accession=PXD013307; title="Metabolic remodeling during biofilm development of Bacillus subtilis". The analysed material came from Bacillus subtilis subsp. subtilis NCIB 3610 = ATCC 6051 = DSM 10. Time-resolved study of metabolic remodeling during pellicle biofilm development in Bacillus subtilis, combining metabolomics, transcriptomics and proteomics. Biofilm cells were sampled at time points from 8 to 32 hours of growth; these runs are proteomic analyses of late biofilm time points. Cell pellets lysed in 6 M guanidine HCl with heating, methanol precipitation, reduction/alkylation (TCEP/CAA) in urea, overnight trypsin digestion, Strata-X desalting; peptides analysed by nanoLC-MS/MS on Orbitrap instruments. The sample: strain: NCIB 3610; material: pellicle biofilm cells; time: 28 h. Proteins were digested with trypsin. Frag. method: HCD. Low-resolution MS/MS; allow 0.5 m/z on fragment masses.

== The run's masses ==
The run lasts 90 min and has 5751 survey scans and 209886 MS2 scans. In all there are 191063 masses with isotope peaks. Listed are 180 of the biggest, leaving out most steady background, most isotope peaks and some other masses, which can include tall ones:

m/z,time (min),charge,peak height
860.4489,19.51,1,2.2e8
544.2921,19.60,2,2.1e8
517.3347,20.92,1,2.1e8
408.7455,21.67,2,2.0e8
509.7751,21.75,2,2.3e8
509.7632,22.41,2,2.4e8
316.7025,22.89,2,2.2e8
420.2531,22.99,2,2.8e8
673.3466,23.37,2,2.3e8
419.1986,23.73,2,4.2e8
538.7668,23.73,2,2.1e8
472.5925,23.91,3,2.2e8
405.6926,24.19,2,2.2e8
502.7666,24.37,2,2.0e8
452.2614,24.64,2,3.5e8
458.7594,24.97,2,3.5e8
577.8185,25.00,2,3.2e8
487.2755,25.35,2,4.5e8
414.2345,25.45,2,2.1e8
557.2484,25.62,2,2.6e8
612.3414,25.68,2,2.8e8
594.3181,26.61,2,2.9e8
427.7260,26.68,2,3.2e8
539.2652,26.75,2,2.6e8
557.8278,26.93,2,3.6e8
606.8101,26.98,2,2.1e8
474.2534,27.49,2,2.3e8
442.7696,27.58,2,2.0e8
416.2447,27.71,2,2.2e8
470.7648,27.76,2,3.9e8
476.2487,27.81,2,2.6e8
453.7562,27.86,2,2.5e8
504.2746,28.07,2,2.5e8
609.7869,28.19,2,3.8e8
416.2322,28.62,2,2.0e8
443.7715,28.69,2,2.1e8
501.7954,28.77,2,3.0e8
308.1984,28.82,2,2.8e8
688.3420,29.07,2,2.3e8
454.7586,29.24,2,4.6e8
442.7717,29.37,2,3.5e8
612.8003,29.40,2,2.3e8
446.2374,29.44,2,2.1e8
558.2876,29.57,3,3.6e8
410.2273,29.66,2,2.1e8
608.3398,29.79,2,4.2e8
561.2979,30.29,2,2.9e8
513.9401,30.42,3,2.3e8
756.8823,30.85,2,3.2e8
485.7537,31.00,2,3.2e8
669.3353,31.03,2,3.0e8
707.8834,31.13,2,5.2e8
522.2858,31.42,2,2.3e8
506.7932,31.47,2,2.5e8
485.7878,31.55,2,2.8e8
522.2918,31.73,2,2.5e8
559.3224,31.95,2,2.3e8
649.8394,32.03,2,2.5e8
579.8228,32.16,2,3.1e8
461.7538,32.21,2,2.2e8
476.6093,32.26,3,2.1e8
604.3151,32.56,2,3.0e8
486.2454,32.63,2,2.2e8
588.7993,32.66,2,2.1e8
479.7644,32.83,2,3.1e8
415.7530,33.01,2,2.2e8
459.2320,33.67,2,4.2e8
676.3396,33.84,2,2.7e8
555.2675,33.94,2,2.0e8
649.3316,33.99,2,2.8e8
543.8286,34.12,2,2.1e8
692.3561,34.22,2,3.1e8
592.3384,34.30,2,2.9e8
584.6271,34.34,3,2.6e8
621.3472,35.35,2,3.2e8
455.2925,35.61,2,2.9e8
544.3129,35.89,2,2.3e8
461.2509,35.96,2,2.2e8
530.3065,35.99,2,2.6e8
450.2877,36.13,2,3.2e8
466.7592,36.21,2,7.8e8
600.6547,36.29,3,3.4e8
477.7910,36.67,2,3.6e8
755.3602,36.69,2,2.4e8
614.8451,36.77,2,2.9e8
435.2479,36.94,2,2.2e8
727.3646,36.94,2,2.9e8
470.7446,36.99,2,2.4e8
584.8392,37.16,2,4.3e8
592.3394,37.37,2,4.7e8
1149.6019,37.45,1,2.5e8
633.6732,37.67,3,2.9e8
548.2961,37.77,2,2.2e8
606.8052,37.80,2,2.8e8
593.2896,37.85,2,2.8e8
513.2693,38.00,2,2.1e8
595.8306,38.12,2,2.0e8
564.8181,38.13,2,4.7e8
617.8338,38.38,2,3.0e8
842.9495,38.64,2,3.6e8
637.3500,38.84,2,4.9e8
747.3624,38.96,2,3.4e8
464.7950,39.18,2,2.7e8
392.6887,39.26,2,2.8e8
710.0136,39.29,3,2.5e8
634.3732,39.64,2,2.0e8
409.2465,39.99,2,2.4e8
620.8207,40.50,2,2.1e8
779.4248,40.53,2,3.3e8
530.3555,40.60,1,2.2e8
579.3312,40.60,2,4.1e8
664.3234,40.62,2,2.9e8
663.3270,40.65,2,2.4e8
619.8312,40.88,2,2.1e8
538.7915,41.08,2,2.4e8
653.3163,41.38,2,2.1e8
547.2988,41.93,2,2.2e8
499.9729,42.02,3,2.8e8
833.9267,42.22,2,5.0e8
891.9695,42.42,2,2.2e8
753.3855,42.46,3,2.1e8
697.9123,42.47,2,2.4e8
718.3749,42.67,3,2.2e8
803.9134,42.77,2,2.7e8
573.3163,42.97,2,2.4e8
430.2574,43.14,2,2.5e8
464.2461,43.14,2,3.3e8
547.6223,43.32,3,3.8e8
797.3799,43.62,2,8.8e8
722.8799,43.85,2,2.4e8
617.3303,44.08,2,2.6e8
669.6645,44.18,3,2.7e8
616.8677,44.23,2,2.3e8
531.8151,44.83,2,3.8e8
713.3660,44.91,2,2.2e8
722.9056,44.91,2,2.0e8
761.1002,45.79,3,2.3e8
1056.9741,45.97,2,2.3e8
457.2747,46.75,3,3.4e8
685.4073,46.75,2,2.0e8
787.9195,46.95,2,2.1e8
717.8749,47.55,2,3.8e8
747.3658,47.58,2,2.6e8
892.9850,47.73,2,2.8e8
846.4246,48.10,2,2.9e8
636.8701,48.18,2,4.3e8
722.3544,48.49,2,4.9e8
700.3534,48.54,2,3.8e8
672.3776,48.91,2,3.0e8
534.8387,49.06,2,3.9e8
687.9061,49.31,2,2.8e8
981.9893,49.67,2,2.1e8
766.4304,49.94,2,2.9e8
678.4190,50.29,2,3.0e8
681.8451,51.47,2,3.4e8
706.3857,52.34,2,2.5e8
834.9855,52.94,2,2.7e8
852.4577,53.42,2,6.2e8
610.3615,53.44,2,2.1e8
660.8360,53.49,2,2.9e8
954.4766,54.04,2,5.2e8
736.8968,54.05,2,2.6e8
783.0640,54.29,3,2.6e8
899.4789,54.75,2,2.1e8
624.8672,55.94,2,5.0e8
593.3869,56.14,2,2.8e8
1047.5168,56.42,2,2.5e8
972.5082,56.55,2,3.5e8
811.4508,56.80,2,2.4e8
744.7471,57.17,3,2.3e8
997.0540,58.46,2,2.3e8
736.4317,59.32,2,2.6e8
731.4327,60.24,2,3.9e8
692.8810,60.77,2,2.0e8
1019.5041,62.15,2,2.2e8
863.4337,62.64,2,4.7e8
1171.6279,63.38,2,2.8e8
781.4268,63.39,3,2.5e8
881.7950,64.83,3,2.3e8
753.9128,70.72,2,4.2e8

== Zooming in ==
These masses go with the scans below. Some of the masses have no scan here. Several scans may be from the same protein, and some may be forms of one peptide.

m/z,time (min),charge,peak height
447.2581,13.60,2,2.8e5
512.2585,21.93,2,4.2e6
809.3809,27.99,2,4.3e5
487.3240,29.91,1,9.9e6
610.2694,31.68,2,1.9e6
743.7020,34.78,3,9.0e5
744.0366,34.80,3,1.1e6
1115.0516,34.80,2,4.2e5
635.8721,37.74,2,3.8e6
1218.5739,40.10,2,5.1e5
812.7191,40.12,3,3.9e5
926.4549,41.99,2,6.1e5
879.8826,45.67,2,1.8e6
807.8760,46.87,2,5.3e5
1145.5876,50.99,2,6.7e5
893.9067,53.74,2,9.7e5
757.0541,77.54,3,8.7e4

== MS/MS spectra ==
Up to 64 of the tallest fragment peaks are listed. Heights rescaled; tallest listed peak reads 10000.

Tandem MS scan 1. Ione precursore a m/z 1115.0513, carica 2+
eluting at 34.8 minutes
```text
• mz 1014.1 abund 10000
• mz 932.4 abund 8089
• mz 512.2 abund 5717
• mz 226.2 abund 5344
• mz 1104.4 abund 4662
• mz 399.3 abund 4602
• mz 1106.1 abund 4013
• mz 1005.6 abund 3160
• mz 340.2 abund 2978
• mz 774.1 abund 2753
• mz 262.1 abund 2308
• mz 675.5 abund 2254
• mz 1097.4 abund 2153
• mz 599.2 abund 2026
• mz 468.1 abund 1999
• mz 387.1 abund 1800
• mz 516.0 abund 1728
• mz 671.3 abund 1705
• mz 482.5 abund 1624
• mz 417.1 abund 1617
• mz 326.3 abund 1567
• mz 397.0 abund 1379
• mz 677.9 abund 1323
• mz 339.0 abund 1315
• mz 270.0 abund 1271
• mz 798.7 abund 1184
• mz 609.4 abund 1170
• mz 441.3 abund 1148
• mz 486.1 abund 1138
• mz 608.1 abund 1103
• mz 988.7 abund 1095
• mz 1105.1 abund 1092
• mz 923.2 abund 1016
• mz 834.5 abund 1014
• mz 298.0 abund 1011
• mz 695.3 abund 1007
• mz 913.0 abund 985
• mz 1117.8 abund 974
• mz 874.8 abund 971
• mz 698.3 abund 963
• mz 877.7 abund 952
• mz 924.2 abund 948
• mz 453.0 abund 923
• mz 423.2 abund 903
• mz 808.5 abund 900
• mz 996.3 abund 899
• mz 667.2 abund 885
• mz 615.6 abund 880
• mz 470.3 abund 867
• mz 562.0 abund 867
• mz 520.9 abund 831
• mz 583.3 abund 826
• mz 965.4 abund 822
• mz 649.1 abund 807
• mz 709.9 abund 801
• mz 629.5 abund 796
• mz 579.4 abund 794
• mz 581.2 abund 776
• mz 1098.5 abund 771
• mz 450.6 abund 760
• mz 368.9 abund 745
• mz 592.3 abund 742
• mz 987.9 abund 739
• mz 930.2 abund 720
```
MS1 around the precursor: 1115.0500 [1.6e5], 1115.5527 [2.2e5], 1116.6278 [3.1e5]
Fragment assignments:
- y20^2+, 1014.1
- y8, 932.4
- y4, 512.2
- y10, 1104.4
- y3, 399.3
- precursor-H2O^2+, 1106.1
- y2, 262.1
- b6, 599.2
- y19^2+, 965.4
- b6-H2O, 581.2
Top candidate: TTPQNGAGAVIDGDGTVYLHSR (confident, 99%)
From: Uncharacterized protein YxaL (yxaL, P42111)

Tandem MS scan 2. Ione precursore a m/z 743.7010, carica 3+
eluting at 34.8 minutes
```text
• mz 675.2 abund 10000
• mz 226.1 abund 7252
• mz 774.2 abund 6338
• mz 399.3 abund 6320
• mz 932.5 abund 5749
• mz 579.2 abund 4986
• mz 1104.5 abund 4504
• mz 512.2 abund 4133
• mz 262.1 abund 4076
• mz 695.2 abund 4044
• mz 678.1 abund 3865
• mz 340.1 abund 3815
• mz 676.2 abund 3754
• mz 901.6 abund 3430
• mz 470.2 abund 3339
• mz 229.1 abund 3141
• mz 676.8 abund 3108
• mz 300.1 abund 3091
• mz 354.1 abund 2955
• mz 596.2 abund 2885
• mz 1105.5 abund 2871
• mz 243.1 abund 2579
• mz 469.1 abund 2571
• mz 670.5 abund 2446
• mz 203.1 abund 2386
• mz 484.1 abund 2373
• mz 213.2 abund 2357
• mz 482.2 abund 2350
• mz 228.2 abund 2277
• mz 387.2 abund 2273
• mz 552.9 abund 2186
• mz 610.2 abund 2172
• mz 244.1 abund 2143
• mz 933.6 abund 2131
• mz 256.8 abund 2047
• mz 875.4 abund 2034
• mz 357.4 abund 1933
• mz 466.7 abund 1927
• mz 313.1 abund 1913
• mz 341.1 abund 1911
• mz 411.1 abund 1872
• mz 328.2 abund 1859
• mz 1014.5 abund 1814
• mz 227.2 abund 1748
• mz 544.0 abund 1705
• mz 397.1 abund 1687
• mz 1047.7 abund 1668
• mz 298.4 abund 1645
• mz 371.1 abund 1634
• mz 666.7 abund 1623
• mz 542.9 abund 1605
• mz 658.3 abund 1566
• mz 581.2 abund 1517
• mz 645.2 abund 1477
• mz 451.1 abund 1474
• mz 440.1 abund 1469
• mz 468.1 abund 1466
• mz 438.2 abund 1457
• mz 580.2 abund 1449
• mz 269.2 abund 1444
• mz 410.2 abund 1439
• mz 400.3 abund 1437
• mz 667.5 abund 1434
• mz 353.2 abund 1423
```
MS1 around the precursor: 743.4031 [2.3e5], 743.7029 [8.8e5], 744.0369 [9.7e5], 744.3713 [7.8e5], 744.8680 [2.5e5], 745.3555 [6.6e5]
Same neutral mass as scan 1, at another charge and at about the same time. Recurring here: scan 1's y2, y3, y4, y8, y10 and y20^2+.
Fragment assignments:
- y5, 675.2
- y6, 774.2
- y3, 399.3
- y8, 932.5
- y10, 1104.5
- y4, 512.2
- y2, 262.1
- b15^2+, 678.1
- y5 iso1, 676.2
- y18^2+, 901.6
- b3, 300.1
- y10 iso1, 1105.5
- b2, 203.1
- y10^2+, 552.9
- y11^2+, 610.2
- y8 iso1, 933.6
- y4^2+, 256.8
- y7, 875.4
- b4-NH3, 411.1
- y20^2+, 1014.5
- y12^2+, 666.7
- b6-H2O, 581.2
- y7^2+, 438.2
- b4-H2O, 410.2
- y3 iso1, 400.3
Top candidate: TTPQNGAGAVIDGDGTVYLHSR (confident, 99%)
From: Uncharacterized protein YxaL (yxaL, P42111)

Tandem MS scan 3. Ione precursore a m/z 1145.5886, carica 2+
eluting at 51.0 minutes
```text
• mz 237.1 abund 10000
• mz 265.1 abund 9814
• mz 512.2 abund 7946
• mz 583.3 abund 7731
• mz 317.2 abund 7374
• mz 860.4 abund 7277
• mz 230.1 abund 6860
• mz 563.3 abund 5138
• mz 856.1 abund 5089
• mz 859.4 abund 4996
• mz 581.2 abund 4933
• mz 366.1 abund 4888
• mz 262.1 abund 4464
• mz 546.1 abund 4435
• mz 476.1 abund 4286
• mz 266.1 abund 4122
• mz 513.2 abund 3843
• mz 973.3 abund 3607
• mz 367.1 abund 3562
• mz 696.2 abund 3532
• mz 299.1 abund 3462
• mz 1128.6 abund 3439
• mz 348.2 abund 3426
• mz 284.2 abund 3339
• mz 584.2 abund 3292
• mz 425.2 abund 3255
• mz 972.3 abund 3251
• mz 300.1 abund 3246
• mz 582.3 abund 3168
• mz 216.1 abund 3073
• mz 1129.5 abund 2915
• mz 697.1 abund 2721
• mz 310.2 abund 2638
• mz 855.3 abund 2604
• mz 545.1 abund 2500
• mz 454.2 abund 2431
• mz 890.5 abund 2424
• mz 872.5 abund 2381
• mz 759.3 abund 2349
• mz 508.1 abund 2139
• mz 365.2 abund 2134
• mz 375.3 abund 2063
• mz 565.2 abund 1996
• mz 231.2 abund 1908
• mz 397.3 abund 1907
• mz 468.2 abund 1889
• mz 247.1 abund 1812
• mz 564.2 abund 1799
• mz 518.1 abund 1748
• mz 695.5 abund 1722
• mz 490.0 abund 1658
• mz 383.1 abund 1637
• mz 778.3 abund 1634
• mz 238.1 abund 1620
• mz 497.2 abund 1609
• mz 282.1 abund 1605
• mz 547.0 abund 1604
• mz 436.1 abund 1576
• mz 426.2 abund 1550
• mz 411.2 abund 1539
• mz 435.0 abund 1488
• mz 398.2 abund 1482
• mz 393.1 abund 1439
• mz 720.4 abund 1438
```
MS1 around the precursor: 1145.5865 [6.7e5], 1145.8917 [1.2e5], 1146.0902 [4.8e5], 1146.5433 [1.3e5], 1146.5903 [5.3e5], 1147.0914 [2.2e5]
Fragment assignments:
- a2, 237.1
- b2, 265.1
- y4, 512.2
- y5, 583.3
- y7, 859.4
- b5, 581.2
- b3, 366.1
- y2, 262.1
- b4-H2O, 476.1
- y6, 696.2
- y10, 1128.6
- y5 iso1, 584.2
- y3, 425.2
- y8, 972.3
- y10 iso1, 1129.5
- y16^2+, 855.3
- b8, 890.5
- b8-H2O, 872.5
- b7-H2O, 759.3
- y5-H2O, 565.2
- b2-H2O, 247.1
Top candidate: TYTQSPVLGTNGVIYLASYDK (confident, 99%)
From: Uncharacterized protein YxaL (yxaL, P42111)

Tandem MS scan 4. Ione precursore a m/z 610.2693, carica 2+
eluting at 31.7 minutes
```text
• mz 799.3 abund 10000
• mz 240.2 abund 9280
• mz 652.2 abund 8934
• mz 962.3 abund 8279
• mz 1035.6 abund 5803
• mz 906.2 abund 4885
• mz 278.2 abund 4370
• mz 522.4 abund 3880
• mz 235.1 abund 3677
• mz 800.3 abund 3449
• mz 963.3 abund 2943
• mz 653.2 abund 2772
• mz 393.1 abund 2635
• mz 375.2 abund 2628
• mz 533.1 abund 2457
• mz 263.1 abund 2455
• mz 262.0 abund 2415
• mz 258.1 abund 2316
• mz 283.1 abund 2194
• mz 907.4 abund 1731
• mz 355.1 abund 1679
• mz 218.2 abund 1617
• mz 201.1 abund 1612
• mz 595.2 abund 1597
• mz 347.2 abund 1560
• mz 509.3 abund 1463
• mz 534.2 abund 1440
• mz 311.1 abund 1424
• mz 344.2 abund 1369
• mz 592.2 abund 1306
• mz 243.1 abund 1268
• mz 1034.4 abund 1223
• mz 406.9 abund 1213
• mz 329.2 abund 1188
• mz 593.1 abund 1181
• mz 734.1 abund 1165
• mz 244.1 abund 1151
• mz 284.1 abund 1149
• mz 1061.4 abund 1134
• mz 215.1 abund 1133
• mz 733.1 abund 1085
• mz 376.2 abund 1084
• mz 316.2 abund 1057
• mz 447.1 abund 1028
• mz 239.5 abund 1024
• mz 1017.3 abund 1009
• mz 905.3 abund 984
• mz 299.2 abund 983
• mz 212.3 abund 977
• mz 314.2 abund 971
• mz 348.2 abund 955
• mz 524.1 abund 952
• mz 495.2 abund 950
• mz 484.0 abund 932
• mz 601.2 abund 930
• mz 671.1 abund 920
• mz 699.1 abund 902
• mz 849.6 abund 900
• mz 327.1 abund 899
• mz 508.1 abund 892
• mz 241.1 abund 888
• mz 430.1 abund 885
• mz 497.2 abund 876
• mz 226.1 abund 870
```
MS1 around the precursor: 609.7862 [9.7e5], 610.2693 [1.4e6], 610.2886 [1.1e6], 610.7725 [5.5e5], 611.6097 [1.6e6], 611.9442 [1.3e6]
Fragment assignments:
- y7, 799.3
- b3-H2O, 240.2
- y6, 652.2
- y8, 962.3
- y2, 278.2
- y7 iso1, 800.3
- y8 iso1, 963.3
- y6 iso1, 653.2
- y3, 393.1
- y3-H2O, 375.2
- b3, 258.1
- y5, 595.2
- y9, 1061.4
- precursor-H2O^2+, 601.2
- y4, 508.1
Top candidate: GTVYFGSDDMK (confident, 99%)
From: Uncharacterized protein YxaL (yxaL, P42111)

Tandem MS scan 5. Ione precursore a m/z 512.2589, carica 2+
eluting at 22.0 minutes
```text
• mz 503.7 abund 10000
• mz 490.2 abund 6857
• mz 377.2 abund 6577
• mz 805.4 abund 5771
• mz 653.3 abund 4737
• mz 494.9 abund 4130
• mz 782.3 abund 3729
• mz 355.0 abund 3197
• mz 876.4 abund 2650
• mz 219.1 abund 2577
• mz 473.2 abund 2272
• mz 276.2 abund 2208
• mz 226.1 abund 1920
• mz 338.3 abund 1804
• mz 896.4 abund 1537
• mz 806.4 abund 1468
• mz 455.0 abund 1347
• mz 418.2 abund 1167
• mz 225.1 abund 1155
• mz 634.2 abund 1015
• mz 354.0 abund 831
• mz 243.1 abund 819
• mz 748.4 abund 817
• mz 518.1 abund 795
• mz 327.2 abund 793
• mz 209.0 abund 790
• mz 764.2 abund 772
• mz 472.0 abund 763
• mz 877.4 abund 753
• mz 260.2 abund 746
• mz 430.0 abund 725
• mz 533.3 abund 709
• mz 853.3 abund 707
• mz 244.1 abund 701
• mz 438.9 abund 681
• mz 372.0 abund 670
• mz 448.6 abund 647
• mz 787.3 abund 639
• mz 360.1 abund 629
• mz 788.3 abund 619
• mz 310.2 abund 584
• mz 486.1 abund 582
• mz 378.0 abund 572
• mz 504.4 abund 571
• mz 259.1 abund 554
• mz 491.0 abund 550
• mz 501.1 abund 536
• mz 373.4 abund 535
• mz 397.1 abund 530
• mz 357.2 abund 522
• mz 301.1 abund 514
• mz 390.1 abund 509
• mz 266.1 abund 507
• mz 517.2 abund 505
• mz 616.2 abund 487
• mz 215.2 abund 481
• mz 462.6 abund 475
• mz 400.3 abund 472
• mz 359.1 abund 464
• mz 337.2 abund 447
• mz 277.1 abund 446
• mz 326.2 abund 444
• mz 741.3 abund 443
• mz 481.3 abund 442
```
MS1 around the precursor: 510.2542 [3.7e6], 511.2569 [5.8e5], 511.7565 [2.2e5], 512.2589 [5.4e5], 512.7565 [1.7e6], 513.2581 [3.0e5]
Fragment assignments:
- precursor-H2O^2+, 503.7
- y8, 805.4
- y9, 876.4
- b2, 219.1
- b5-H2O, 473.2
- b3, 276.2
- y8 iso1, 806.4
- y4, 418.2
- y6, 634.2
- y2-NH3, 243.1
- y7, 748.4
- b8, 764.2
- y2, 260.2
- y5, 533.3
- b4-H2O, 372.0
- y8-H2O, 787.3
- b4, 390.1
- y6-H2O, 616.2
- y4-H2O, 400.3
Top candidate: FAGNTDGTLK (confident, 99%)
From: Uncharacterized protein YxaL (yxaL, P42111)

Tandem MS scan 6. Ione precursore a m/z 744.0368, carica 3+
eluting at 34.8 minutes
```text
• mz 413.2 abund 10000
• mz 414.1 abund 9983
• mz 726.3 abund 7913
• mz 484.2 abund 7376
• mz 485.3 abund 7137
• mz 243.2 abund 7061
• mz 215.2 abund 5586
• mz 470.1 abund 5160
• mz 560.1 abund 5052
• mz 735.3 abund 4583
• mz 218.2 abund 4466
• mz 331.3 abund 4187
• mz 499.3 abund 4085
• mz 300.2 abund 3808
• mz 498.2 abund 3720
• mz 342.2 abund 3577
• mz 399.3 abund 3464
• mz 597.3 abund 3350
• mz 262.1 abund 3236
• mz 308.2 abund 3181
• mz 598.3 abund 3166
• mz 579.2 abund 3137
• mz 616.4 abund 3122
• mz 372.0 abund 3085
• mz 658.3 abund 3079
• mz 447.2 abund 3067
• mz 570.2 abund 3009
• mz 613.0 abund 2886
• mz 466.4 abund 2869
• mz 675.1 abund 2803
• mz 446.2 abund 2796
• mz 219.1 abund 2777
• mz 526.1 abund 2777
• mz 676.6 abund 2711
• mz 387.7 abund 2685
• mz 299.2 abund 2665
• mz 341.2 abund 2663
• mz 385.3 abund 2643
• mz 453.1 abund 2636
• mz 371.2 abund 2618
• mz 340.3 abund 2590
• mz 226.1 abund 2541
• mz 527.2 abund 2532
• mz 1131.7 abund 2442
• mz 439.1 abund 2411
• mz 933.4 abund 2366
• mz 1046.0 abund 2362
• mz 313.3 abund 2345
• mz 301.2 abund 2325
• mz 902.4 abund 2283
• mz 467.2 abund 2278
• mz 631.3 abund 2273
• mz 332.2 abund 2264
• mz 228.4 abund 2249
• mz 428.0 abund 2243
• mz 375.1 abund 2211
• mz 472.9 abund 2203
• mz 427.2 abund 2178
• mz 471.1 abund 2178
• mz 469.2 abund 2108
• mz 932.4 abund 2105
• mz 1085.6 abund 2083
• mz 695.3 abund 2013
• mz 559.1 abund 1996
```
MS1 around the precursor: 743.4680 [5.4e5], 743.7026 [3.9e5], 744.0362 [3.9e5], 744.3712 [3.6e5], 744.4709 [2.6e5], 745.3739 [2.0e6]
Fragment assignments: none
Top candidate: not identified

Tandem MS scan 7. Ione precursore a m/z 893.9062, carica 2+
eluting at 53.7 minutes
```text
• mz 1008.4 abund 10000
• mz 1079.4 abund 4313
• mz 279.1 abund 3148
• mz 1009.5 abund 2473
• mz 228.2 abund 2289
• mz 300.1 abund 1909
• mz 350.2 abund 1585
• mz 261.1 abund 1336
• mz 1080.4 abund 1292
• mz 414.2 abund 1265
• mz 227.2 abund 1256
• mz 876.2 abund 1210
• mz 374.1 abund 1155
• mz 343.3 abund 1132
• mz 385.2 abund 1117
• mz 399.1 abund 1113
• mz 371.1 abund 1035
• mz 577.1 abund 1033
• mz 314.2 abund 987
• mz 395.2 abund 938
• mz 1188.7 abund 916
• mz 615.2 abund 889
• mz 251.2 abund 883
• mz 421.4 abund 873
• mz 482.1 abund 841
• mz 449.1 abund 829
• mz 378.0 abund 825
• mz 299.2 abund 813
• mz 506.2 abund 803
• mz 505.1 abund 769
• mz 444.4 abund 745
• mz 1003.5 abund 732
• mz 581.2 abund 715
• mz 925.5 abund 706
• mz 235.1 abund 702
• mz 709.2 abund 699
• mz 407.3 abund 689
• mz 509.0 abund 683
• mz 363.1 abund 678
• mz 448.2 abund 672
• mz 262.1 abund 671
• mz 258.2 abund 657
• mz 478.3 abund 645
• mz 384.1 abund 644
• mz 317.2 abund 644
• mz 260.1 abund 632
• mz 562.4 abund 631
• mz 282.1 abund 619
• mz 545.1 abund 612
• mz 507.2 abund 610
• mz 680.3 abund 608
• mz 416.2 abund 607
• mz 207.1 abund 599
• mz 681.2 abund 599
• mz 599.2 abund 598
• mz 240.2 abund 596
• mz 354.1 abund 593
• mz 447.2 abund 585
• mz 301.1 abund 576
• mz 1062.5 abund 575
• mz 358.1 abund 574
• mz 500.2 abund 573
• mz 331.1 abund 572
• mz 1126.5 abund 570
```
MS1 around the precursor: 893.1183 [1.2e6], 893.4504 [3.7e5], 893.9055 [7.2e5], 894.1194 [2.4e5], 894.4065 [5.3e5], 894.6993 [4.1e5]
Fragment assignments:
- y8, 1008.4
- y9, 1079.4
- b2, 279.1
- y8 iso1, 1009.5
- a3, 350.2
- b2-H2O, 261.1
- y9 iso1, 1080.4
- b8, 876.2
- b5, 577.1
- a2, 251.2
- b3, 378.0
- b4, 506.2
- y5, 709.2
- y3, 448.2
- a4, 478.3
- y4, 562.4
- y4-NH3, 545.1
- a6, 680.3
- y9-NH3, 1062.5
Top candidate: YDVQAMAPAMFNWSR (confident, 99%)
From: Uncharacterized protein YxaL (yxaL, P42111)

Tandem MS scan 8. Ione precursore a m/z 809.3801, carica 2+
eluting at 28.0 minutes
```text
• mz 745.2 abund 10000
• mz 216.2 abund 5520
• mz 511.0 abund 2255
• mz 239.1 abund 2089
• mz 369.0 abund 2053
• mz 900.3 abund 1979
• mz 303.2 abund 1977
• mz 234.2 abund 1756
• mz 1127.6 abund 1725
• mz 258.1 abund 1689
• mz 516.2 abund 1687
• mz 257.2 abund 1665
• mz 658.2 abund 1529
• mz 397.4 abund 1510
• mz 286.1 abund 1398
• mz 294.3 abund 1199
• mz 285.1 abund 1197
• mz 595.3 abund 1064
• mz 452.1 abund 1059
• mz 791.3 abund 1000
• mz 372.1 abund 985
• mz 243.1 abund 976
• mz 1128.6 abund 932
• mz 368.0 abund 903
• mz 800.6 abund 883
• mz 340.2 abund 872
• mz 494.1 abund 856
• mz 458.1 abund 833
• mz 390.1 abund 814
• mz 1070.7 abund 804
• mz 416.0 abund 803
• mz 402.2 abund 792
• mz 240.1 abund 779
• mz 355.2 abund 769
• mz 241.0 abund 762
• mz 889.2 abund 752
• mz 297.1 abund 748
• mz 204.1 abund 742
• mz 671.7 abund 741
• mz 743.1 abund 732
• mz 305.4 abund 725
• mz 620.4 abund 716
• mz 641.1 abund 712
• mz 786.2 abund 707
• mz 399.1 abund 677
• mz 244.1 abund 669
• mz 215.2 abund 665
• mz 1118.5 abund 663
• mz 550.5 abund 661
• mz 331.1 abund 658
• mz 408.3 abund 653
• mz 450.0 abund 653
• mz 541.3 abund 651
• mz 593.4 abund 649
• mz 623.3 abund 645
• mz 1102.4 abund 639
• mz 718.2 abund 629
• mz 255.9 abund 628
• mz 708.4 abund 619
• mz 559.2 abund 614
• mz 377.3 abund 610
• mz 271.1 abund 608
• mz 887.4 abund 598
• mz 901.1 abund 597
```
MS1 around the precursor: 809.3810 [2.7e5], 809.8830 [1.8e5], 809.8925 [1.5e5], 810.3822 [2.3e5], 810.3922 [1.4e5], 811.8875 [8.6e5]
Fragment assignments:
- b2, 216.2
- y4, 511.0
- y7, 900.3
- b3, 303.2
- y2, 234.2
- y10, 1127.6
- y5, 658.2
- y3, 397.4
- b3-NH3, 286.1
- b3-H2O, 285.1
- b4-H2O, 372.1
- y10 iso1, 1128.6
- precursor-H2O^2+, 800.6
- b4, 390.1
- y9, 1070.7
- b8, 718.2
- y7 iso1, 901.1
Top candidate: SQSSTGGINQFNYSK (confident, 99%)
From: Uncharacterized protein YbdO (ybdO, O31437)

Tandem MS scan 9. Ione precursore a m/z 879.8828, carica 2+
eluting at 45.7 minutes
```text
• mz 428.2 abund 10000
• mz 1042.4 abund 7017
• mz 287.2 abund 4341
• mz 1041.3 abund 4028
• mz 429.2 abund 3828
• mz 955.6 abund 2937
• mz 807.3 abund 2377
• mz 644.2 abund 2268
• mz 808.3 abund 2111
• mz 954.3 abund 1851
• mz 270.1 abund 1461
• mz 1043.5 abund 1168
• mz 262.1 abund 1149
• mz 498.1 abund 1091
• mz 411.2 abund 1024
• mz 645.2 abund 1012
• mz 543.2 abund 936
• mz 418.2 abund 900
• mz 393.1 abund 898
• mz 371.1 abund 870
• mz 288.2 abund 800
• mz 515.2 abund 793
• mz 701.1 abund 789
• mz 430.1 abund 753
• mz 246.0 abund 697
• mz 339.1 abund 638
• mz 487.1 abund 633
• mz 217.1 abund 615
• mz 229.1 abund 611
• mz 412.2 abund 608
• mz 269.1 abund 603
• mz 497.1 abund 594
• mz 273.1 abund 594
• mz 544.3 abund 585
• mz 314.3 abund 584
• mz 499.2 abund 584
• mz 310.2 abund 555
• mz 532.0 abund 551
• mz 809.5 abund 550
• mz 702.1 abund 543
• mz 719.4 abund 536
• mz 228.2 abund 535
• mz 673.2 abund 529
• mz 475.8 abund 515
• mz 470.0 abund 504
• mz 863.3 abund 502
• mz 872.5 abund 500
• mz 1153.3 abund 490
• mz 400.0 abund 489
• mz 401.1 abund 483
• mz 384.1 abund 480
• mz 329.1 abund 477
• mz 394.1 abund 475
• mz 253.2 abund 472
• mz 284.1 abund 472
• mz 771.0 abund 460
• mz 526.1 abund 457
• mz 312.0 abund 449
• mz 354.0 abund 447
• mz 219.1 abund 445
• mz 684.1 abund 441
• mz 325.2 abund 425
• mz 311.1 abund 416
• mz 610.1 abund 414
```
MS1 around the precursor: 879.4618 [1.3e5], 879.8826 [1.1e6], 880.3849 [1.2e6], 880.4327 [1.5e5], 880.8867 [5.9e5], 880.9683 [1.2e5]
Fragment assignments:
- y4, 428.2
- b3, 287.2
- y9, 1041.3
- y4 iso1, 429.2
- y7, 807.3
- y6, 644.2
- y8, 954.3
- b3-NH3, 270.1
- y4-NH3, 411.2
- y6 iso1, 645.2
- y5, 543.2
- b4, 418.2
- y3, 371.1
- b5-NH3, 515.2
- b6-NH3, 701.1
- b3-H2O, 269.1
- b5, 532.0
- b4-H2O, 400.0
- y5-NH3, 526.1
- y3-NH3, 354.0
Top candidate: NGDMNWSFYTDGPVR (confident, 99%)
From: Uncharacterized protein YxaL (yxaL, P42111)

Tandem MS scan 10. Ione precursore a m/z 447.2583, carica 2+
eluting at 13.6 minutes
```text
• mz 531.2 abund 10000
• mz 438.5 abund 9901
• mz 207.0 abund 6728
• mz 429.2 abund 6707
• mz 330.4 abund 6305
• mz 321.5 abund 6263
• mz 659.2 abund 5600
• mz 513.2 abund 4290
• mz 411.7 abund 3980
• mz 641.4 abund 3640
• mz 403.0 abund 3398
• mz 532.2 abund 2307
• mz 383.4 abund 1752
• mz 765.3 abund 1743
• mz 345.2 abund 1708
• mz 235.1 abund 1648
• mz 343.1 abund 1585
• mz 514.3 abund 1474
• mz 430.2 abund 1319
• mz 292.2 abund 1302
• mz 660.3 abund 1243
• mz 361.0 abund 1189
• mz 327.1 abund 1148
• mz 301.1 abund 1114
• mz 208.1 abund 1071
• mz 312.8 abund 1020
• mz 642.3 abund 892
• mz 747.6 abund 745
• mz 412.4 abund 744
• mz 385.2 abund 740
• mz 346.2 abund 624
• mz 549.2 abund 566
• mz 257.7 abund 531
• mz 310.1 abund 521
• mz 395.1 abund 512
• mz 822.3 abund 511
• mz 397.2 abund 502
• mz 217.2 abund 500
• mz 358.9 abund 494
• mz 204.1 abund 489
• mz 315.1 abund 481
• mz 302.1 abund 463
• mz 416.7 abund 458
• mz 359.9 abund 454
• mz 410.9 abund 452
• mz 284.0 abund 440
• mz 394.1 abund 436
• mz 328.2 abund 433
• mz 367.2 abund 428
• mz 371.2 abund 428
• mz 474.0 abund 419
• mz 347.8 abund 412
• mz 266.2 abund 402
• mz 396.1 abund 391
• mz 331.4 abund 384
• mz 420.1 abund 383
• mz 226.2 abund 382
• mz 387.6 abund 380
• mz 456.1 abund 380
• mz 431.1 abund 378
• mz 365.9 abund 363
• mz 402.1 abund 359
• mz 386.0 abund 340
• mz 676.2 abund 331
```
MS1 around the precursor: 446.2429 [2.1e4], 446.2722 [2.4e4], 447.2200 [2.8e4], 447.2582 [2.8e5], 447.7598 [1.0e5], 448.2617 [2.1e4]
Fragment assignments:
- b4-H2O, 531.2
- precursor-H2O^2+, 438.5
- y6^2+, 383.4
- y6, 765.3
- y3, 345.2
- b2, 292.2
- y3-H2O, 327.1
- b4, 549.2
- b3, 420.1
- b3-H2O, 402.1
Top candidate: QYKEVVK (possible, 60%) or another sequence or form (possible, 40%)
From: Phage tail tape measure protein (QL281_04730, A0AAQ3ESD8), if the peptide is right

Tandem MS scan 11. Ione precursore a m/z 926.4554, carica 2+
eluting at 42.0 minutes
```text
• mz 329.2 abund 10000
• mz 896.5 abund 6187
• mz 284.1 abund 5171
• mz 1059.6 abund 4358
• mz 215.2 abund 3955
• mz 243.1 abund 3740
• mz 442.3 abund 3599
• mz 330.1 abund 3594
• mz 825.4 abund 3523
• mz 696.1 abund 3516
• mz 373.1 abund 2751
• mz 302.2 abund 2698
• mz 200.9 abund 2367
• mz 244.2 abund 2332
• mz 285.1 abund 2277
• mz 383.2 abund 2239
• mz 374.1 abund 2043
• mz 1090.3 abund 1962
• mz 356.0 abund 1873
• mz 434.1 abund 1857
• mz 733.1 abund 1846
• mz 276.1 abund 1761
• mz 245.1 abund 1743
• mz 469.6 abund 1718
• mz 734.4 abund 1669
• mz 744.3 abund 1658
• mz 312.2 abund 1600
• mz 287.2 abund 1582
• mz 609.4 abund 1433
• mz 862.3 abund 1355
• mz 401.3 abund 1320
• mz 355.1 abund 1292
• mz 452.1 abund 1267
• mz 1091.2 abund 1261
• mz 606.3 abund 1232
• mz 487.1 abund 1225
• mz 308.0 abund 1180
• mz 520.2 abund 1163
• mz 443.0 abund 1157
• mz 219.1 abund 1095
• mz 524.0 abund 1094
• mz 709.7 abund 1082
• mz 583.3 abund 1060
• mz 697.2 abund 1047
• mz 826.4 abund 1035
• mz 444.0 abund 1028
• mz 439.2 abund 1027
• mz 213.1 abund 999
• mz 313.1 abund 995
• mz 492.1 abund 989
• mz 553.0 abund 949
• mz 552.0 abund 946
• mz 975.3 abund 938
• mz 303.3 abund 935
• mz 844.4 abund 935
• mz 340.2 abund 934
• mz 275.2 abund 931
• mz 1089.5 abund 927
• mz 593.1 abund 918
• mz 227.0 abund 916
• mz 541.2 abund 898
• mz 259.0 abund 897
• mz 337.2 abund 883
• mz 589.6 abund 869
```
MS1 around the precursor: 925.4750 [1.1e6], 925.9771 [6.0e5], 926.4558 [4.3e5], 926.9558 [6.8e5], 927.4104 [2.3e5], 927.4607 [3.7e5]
Fragment assignments:
- y3, 329.2
- b3-H2O, 284.1
- y4, 442.3
- a4, 373.1
- b3, 302.2
- b2, 200.9
- b4-H2O, 383.2
- y3-NH3, 312.2
- y12^2+, 609.4
- b4, 401.3
- a5, 520.2
- y10, 975.3
- y9-NH3, 844.4
- y11, 1089.5
Top candidate: AETVFSQNNGASGFLPGR (confident, 99%)
From: Uncharacterized protein YxaL (yxaL, P42111)

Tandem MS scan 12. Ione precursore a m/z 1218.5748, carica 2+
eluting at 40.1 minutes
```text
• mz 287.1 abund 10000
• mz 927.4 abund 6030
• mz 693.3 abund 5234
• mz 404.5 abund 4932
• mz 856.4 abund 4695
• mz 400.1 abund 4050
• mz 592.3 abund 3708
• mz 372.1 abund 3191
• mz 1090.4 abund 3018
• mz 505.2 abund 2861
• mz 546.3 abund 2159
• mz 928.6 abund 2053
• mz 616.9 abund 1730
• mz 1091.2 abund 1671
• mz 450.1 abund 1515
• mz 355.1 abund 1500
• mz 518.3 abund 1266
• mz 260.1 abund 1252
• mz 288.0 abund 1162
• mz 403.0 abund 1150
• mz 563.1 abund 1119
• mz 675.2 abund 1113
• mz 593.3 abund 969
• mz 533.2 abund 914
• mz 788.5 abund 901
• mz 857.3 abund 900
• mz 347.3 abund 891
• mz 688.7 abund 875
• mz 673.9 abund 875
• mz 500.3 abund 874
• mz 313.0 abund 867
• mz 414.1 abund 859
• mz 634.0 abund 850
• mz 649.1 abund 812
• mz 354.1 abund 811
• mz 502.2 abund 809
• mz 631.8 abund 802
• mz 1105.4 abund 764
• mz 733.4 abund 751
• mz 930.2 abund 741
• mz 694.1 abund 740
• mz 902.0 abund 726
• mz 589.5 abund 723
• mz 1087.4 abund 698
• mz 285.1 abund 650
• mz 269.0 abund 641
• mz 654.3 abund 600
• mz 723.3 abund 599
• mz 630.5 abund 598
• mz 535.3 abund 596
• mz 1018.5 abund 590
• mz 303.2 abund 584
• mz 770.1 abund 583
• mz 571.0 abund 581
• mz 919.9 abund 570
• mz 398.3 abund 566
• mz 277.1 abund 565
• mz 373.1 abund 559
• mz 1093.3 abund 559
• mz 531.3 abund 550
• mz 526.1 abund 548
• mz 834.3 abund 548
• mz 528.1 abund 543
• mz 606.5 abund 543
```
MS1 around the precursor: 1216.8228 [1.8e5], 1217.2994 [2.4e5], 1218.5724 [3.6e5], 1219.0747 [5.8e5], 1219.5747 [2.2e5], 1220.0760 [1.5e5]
Fragment assignments:
- b3, 287.1
- y9, 927.4
- y7, 693.3
- y8, 856.4
- b4, 400.1
- y6, 592.3
- a4, 372.1
- y10, 1090.4
- y5, 505.2
- b5-NH3, 546.3
- y9 iso1, 928.6
- y10 iso1, 1091.2
- y2, 260.1
- b5, 563.1
- y6 iso1, 593.3
- y8 iso1, 857.3
- b11, 1105.4
- y17^2+, 902.0
- b11-H2O, 1087.4
- b3-H2O, 269.0
- a5, 535.3
Top candidate: DGNIYAGNQDGQLYAYTSTGSLK (confident, 99%)
From: Uncharacterized protein YxaL (yxaL, P42111)

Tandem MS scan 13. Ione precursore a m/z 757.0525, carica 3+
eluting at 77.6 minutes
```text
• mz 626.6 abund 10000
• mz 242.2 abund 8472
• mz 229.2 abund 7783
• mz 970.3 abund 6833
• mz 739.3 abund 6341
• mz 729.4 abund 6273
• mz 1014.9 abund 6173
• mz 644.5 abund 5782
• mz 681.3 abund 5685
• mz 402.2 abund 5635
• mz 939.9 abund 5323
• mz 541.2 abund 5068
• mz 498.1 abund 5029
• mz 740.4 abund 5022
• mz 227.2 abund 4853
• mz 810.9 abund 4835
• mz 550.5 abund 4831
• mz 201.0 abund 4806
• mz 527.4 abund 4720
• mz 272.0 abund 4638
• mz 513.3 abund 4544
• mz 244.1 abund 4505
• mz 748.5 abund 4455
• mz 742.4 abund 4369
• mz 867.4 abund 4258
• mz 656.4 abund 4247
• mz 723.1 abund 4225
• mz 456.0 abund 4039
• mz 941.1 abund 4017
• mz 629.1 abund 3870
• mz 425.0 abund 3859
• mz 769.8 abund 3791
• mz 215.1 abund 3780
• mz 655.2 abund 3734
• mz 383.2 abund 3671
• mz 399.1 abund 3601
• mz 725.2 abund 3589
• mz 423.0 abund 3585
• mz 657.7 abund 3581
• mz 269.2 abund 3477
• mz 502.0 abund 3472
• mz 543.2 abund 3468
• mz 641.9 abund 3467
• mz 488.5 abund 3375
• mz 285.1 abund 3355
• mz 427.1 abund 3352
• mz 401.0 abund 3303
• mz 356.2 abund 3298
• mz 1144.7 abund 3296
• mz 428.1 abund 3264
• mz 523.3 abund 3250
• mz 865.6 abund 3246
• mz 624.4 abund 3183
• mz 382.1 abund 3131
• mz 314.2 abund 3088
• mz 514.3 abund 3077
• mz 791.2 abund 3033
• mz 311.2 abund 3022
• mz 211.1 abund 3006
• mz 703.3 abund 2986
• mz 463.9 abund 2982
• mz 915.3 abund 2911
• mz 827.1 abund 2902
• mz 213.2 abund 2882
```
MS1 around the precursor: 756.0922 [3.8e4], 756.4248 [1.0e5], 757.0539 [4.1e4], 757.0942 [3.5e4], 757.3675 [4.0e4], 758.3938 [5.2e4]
Fragment assignments:
- y6, 729.4
- b11^2+, 541.2
- b3, 272.0
- b2, 215.1
- y7, 915.3
- b16^2+, 827.1
Top candidate: DVGQSKSYGTGDTGWLEALKR as its M+1 isotope (possible, 45%) or another sequence or form (possible, 55%)
From: Uncharacterized protein YbdO (ybdO, O31437), if the peptide is right

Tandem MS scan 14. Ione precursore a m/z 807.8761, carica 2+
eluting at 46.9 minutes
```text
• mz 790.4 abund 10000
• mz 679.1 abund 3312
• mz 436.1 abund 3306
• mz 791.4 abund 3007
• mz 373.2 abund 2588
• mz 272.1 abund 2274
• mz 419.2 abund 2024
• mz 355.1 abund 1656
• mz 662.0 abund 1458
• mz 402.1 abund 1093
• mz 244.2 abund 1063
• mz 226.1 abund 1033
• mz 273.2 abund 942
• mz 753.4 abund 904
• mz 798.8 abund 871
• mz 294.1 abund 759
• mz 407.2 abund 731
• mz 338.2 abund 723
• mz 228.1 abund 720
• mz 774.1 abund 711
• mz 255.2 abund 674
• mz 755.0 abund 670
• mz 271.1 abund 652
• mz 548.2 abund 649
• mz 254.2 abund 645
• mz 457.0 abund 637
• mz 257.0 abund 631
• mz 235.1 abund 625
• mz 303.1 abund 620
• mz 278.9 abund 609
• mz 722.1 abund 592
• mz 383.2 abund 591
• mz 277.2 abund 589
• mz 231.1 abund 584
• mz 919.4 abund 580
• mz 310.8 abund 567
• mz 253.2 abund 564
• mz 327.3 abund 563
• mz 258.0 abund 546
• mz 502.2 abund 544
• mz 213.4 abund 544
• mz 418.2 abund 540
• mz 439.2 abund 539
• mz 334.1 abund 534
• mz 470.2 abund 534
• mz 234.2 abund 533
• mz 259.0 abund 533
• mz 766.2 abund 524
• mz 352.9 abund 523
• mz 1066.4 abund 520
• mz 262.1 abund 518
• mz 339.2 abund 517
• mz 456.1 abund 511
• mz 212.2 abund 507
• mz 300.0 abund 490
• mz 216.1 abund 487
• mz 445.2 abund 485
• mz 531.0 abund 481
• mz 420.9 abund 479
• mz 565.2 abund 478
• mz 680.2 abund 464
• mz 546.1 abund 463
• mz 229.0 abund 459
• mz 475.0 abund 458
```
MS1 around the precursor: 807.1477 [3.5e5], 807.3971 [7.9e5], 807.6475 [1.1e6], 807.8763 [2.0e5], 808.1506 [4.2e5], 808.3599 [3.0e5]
Fragment assignments:
- precursor-H2O^2+, 798.8
- y2, 294.1
- y3, 407.2
- b3, 271.1
- y2-NH3, 277.2
- b3-H2O, 253.2
- y8, 1066.4
Top candidate: QAAYDNETEWLFK (probable, 90%)
From: Uncharacterized protein YbdO (ybdO, O31437)

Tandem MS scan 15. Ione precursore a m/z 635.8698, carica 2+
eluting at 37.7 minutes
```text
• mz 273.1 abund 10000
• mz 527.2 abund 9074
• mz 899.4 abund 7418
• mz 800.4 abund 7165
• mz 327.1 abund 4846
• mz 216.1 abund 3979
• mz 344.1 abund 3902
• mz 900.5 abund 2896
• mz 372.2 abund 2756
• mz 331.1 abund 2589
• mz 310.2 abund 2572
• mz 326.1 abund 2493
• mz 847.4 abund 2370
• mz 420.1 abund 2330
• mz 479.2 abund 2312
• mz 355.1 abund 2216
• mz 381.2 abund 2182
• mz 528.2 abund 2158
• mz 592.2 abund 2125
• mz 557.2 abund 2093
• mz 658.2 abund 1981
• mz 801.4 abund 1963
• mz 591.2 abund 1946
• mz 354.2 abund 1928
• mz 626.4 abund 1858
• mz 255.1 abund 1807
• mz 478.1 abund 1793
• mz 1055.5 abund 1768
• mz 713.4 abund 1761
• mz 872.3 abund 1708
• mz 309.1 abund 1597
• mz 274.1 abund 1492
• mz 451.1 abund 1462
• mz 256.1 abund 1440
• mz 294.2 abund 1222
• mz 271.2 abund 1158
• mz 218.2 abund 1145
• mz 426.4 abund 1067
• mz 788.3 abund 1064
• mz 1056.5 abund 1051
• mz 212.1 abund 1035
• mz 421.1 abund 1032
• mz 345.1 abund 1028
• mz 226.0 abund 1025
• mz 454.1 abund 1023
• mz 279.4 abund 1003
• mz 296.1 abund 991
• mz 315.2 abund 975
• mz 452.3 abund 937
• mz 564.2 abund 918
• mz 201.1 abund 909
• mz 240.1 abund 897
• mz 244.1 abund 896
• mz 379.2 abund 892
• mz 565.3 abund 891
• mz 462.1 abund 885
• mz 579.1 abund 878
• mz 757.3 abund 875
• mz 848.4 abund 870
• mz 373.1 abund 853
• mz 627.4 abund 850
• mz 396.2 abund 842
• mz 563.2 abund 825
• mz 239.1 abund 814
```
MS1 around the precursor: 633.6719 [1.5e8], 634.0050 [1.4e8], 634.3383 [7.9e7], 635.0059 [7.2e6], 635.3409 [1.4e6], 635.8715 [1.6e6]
Fragment assignments:
- b3, 273.1
- y5, 527.2
- y9, 899.4
- y8, 800.4
- b2, 216.1
- a4, 344.1
- y9 iso1, 900.5
- b4, 372.2
- y3, 331.1
- b4-NH3, 355.1
- y5 iso1, 528.2
- y8 iso1, 801.4
- b4-H2O, 354.2
- y6, 626.4
- b3-H2O, 255.1
- y11, 1055.5
- y7, 713.4
- y2, 218.2
- y11 iso1, 1056.5
- b5-NH3, 454.1
- b4 iso1, 373.1
- y6 iso1, 627.4
Top candidate: TNGVVSSVPVLAK (probable, 90%)
From: Uncharacterized protein YxaL (yxaL, P42111)

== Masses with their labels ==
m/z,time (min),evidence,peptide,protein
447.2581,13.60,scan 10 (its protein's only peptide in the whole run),QYKEVVK (uncertain),"Phage tail tape measure protein (A0AAQ3ESD8), if the peptide is right (rests on one peptide)"
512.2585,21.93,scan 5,FAGNTDGTLK,yxaL
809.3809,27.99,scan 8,SQSSTGGINQFNYSK,ybdO
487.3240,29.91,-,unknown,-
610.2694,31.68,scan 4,GTVYFGSDDMK,yxaL
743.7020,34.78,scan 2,TTPQNGAGAVIDGDGTVYLHSR,yxaL
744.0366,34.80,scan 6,unknown,-
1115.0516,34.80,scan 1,TTPQNGAGAVIDGDGTVYLHSR,yxaL
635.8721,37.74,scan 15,TNGVVSSVPVLAK,yxaL
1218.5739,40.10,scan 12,DGNIYAGNQDGQLYAYTSTGSLK,yxaL
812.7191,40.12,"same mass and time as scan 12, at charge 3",DGNIYAGNQDGQLYAYTSTGSLK,yxaL
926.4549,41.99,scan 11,AETVFSQNNGASGFLPGR,yxaL
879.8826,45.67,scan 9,NGDMNWSFYTDGPVR,yxaL
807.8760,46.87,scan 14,QAAYDNETEWLFK,ybdO
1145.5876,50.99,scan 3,TYTQSPVLGTNGVIYLASYDK,yxaL
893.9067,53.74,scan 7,YDVQAMAPAMFNWSR,yxaL
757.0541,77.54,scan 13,DVGQSKSYGTGDTGWLEALKR as its M+1 isotope (only a guess),"ybdO, if the peptide is right"

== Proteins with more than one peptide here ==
- Scans 1, 2, 3, 4, 5, 7, 9, 11, 12 and 15: 9 peptides of Uncharacterized protein YxaL (yxaL, P42111). These scans cover residues 42-74, 78-87, 94-115, 138-158, 220-232, 274-296, 332-346 and 355-365 of its 410 residues.
- Scans 8 and 14: 2 peptides of Uncharacterized protein YbdO (ybdO, O31437). These scans cover residues 46-60 and 151-163 of its 394 residues. Scan 13 may belong here too.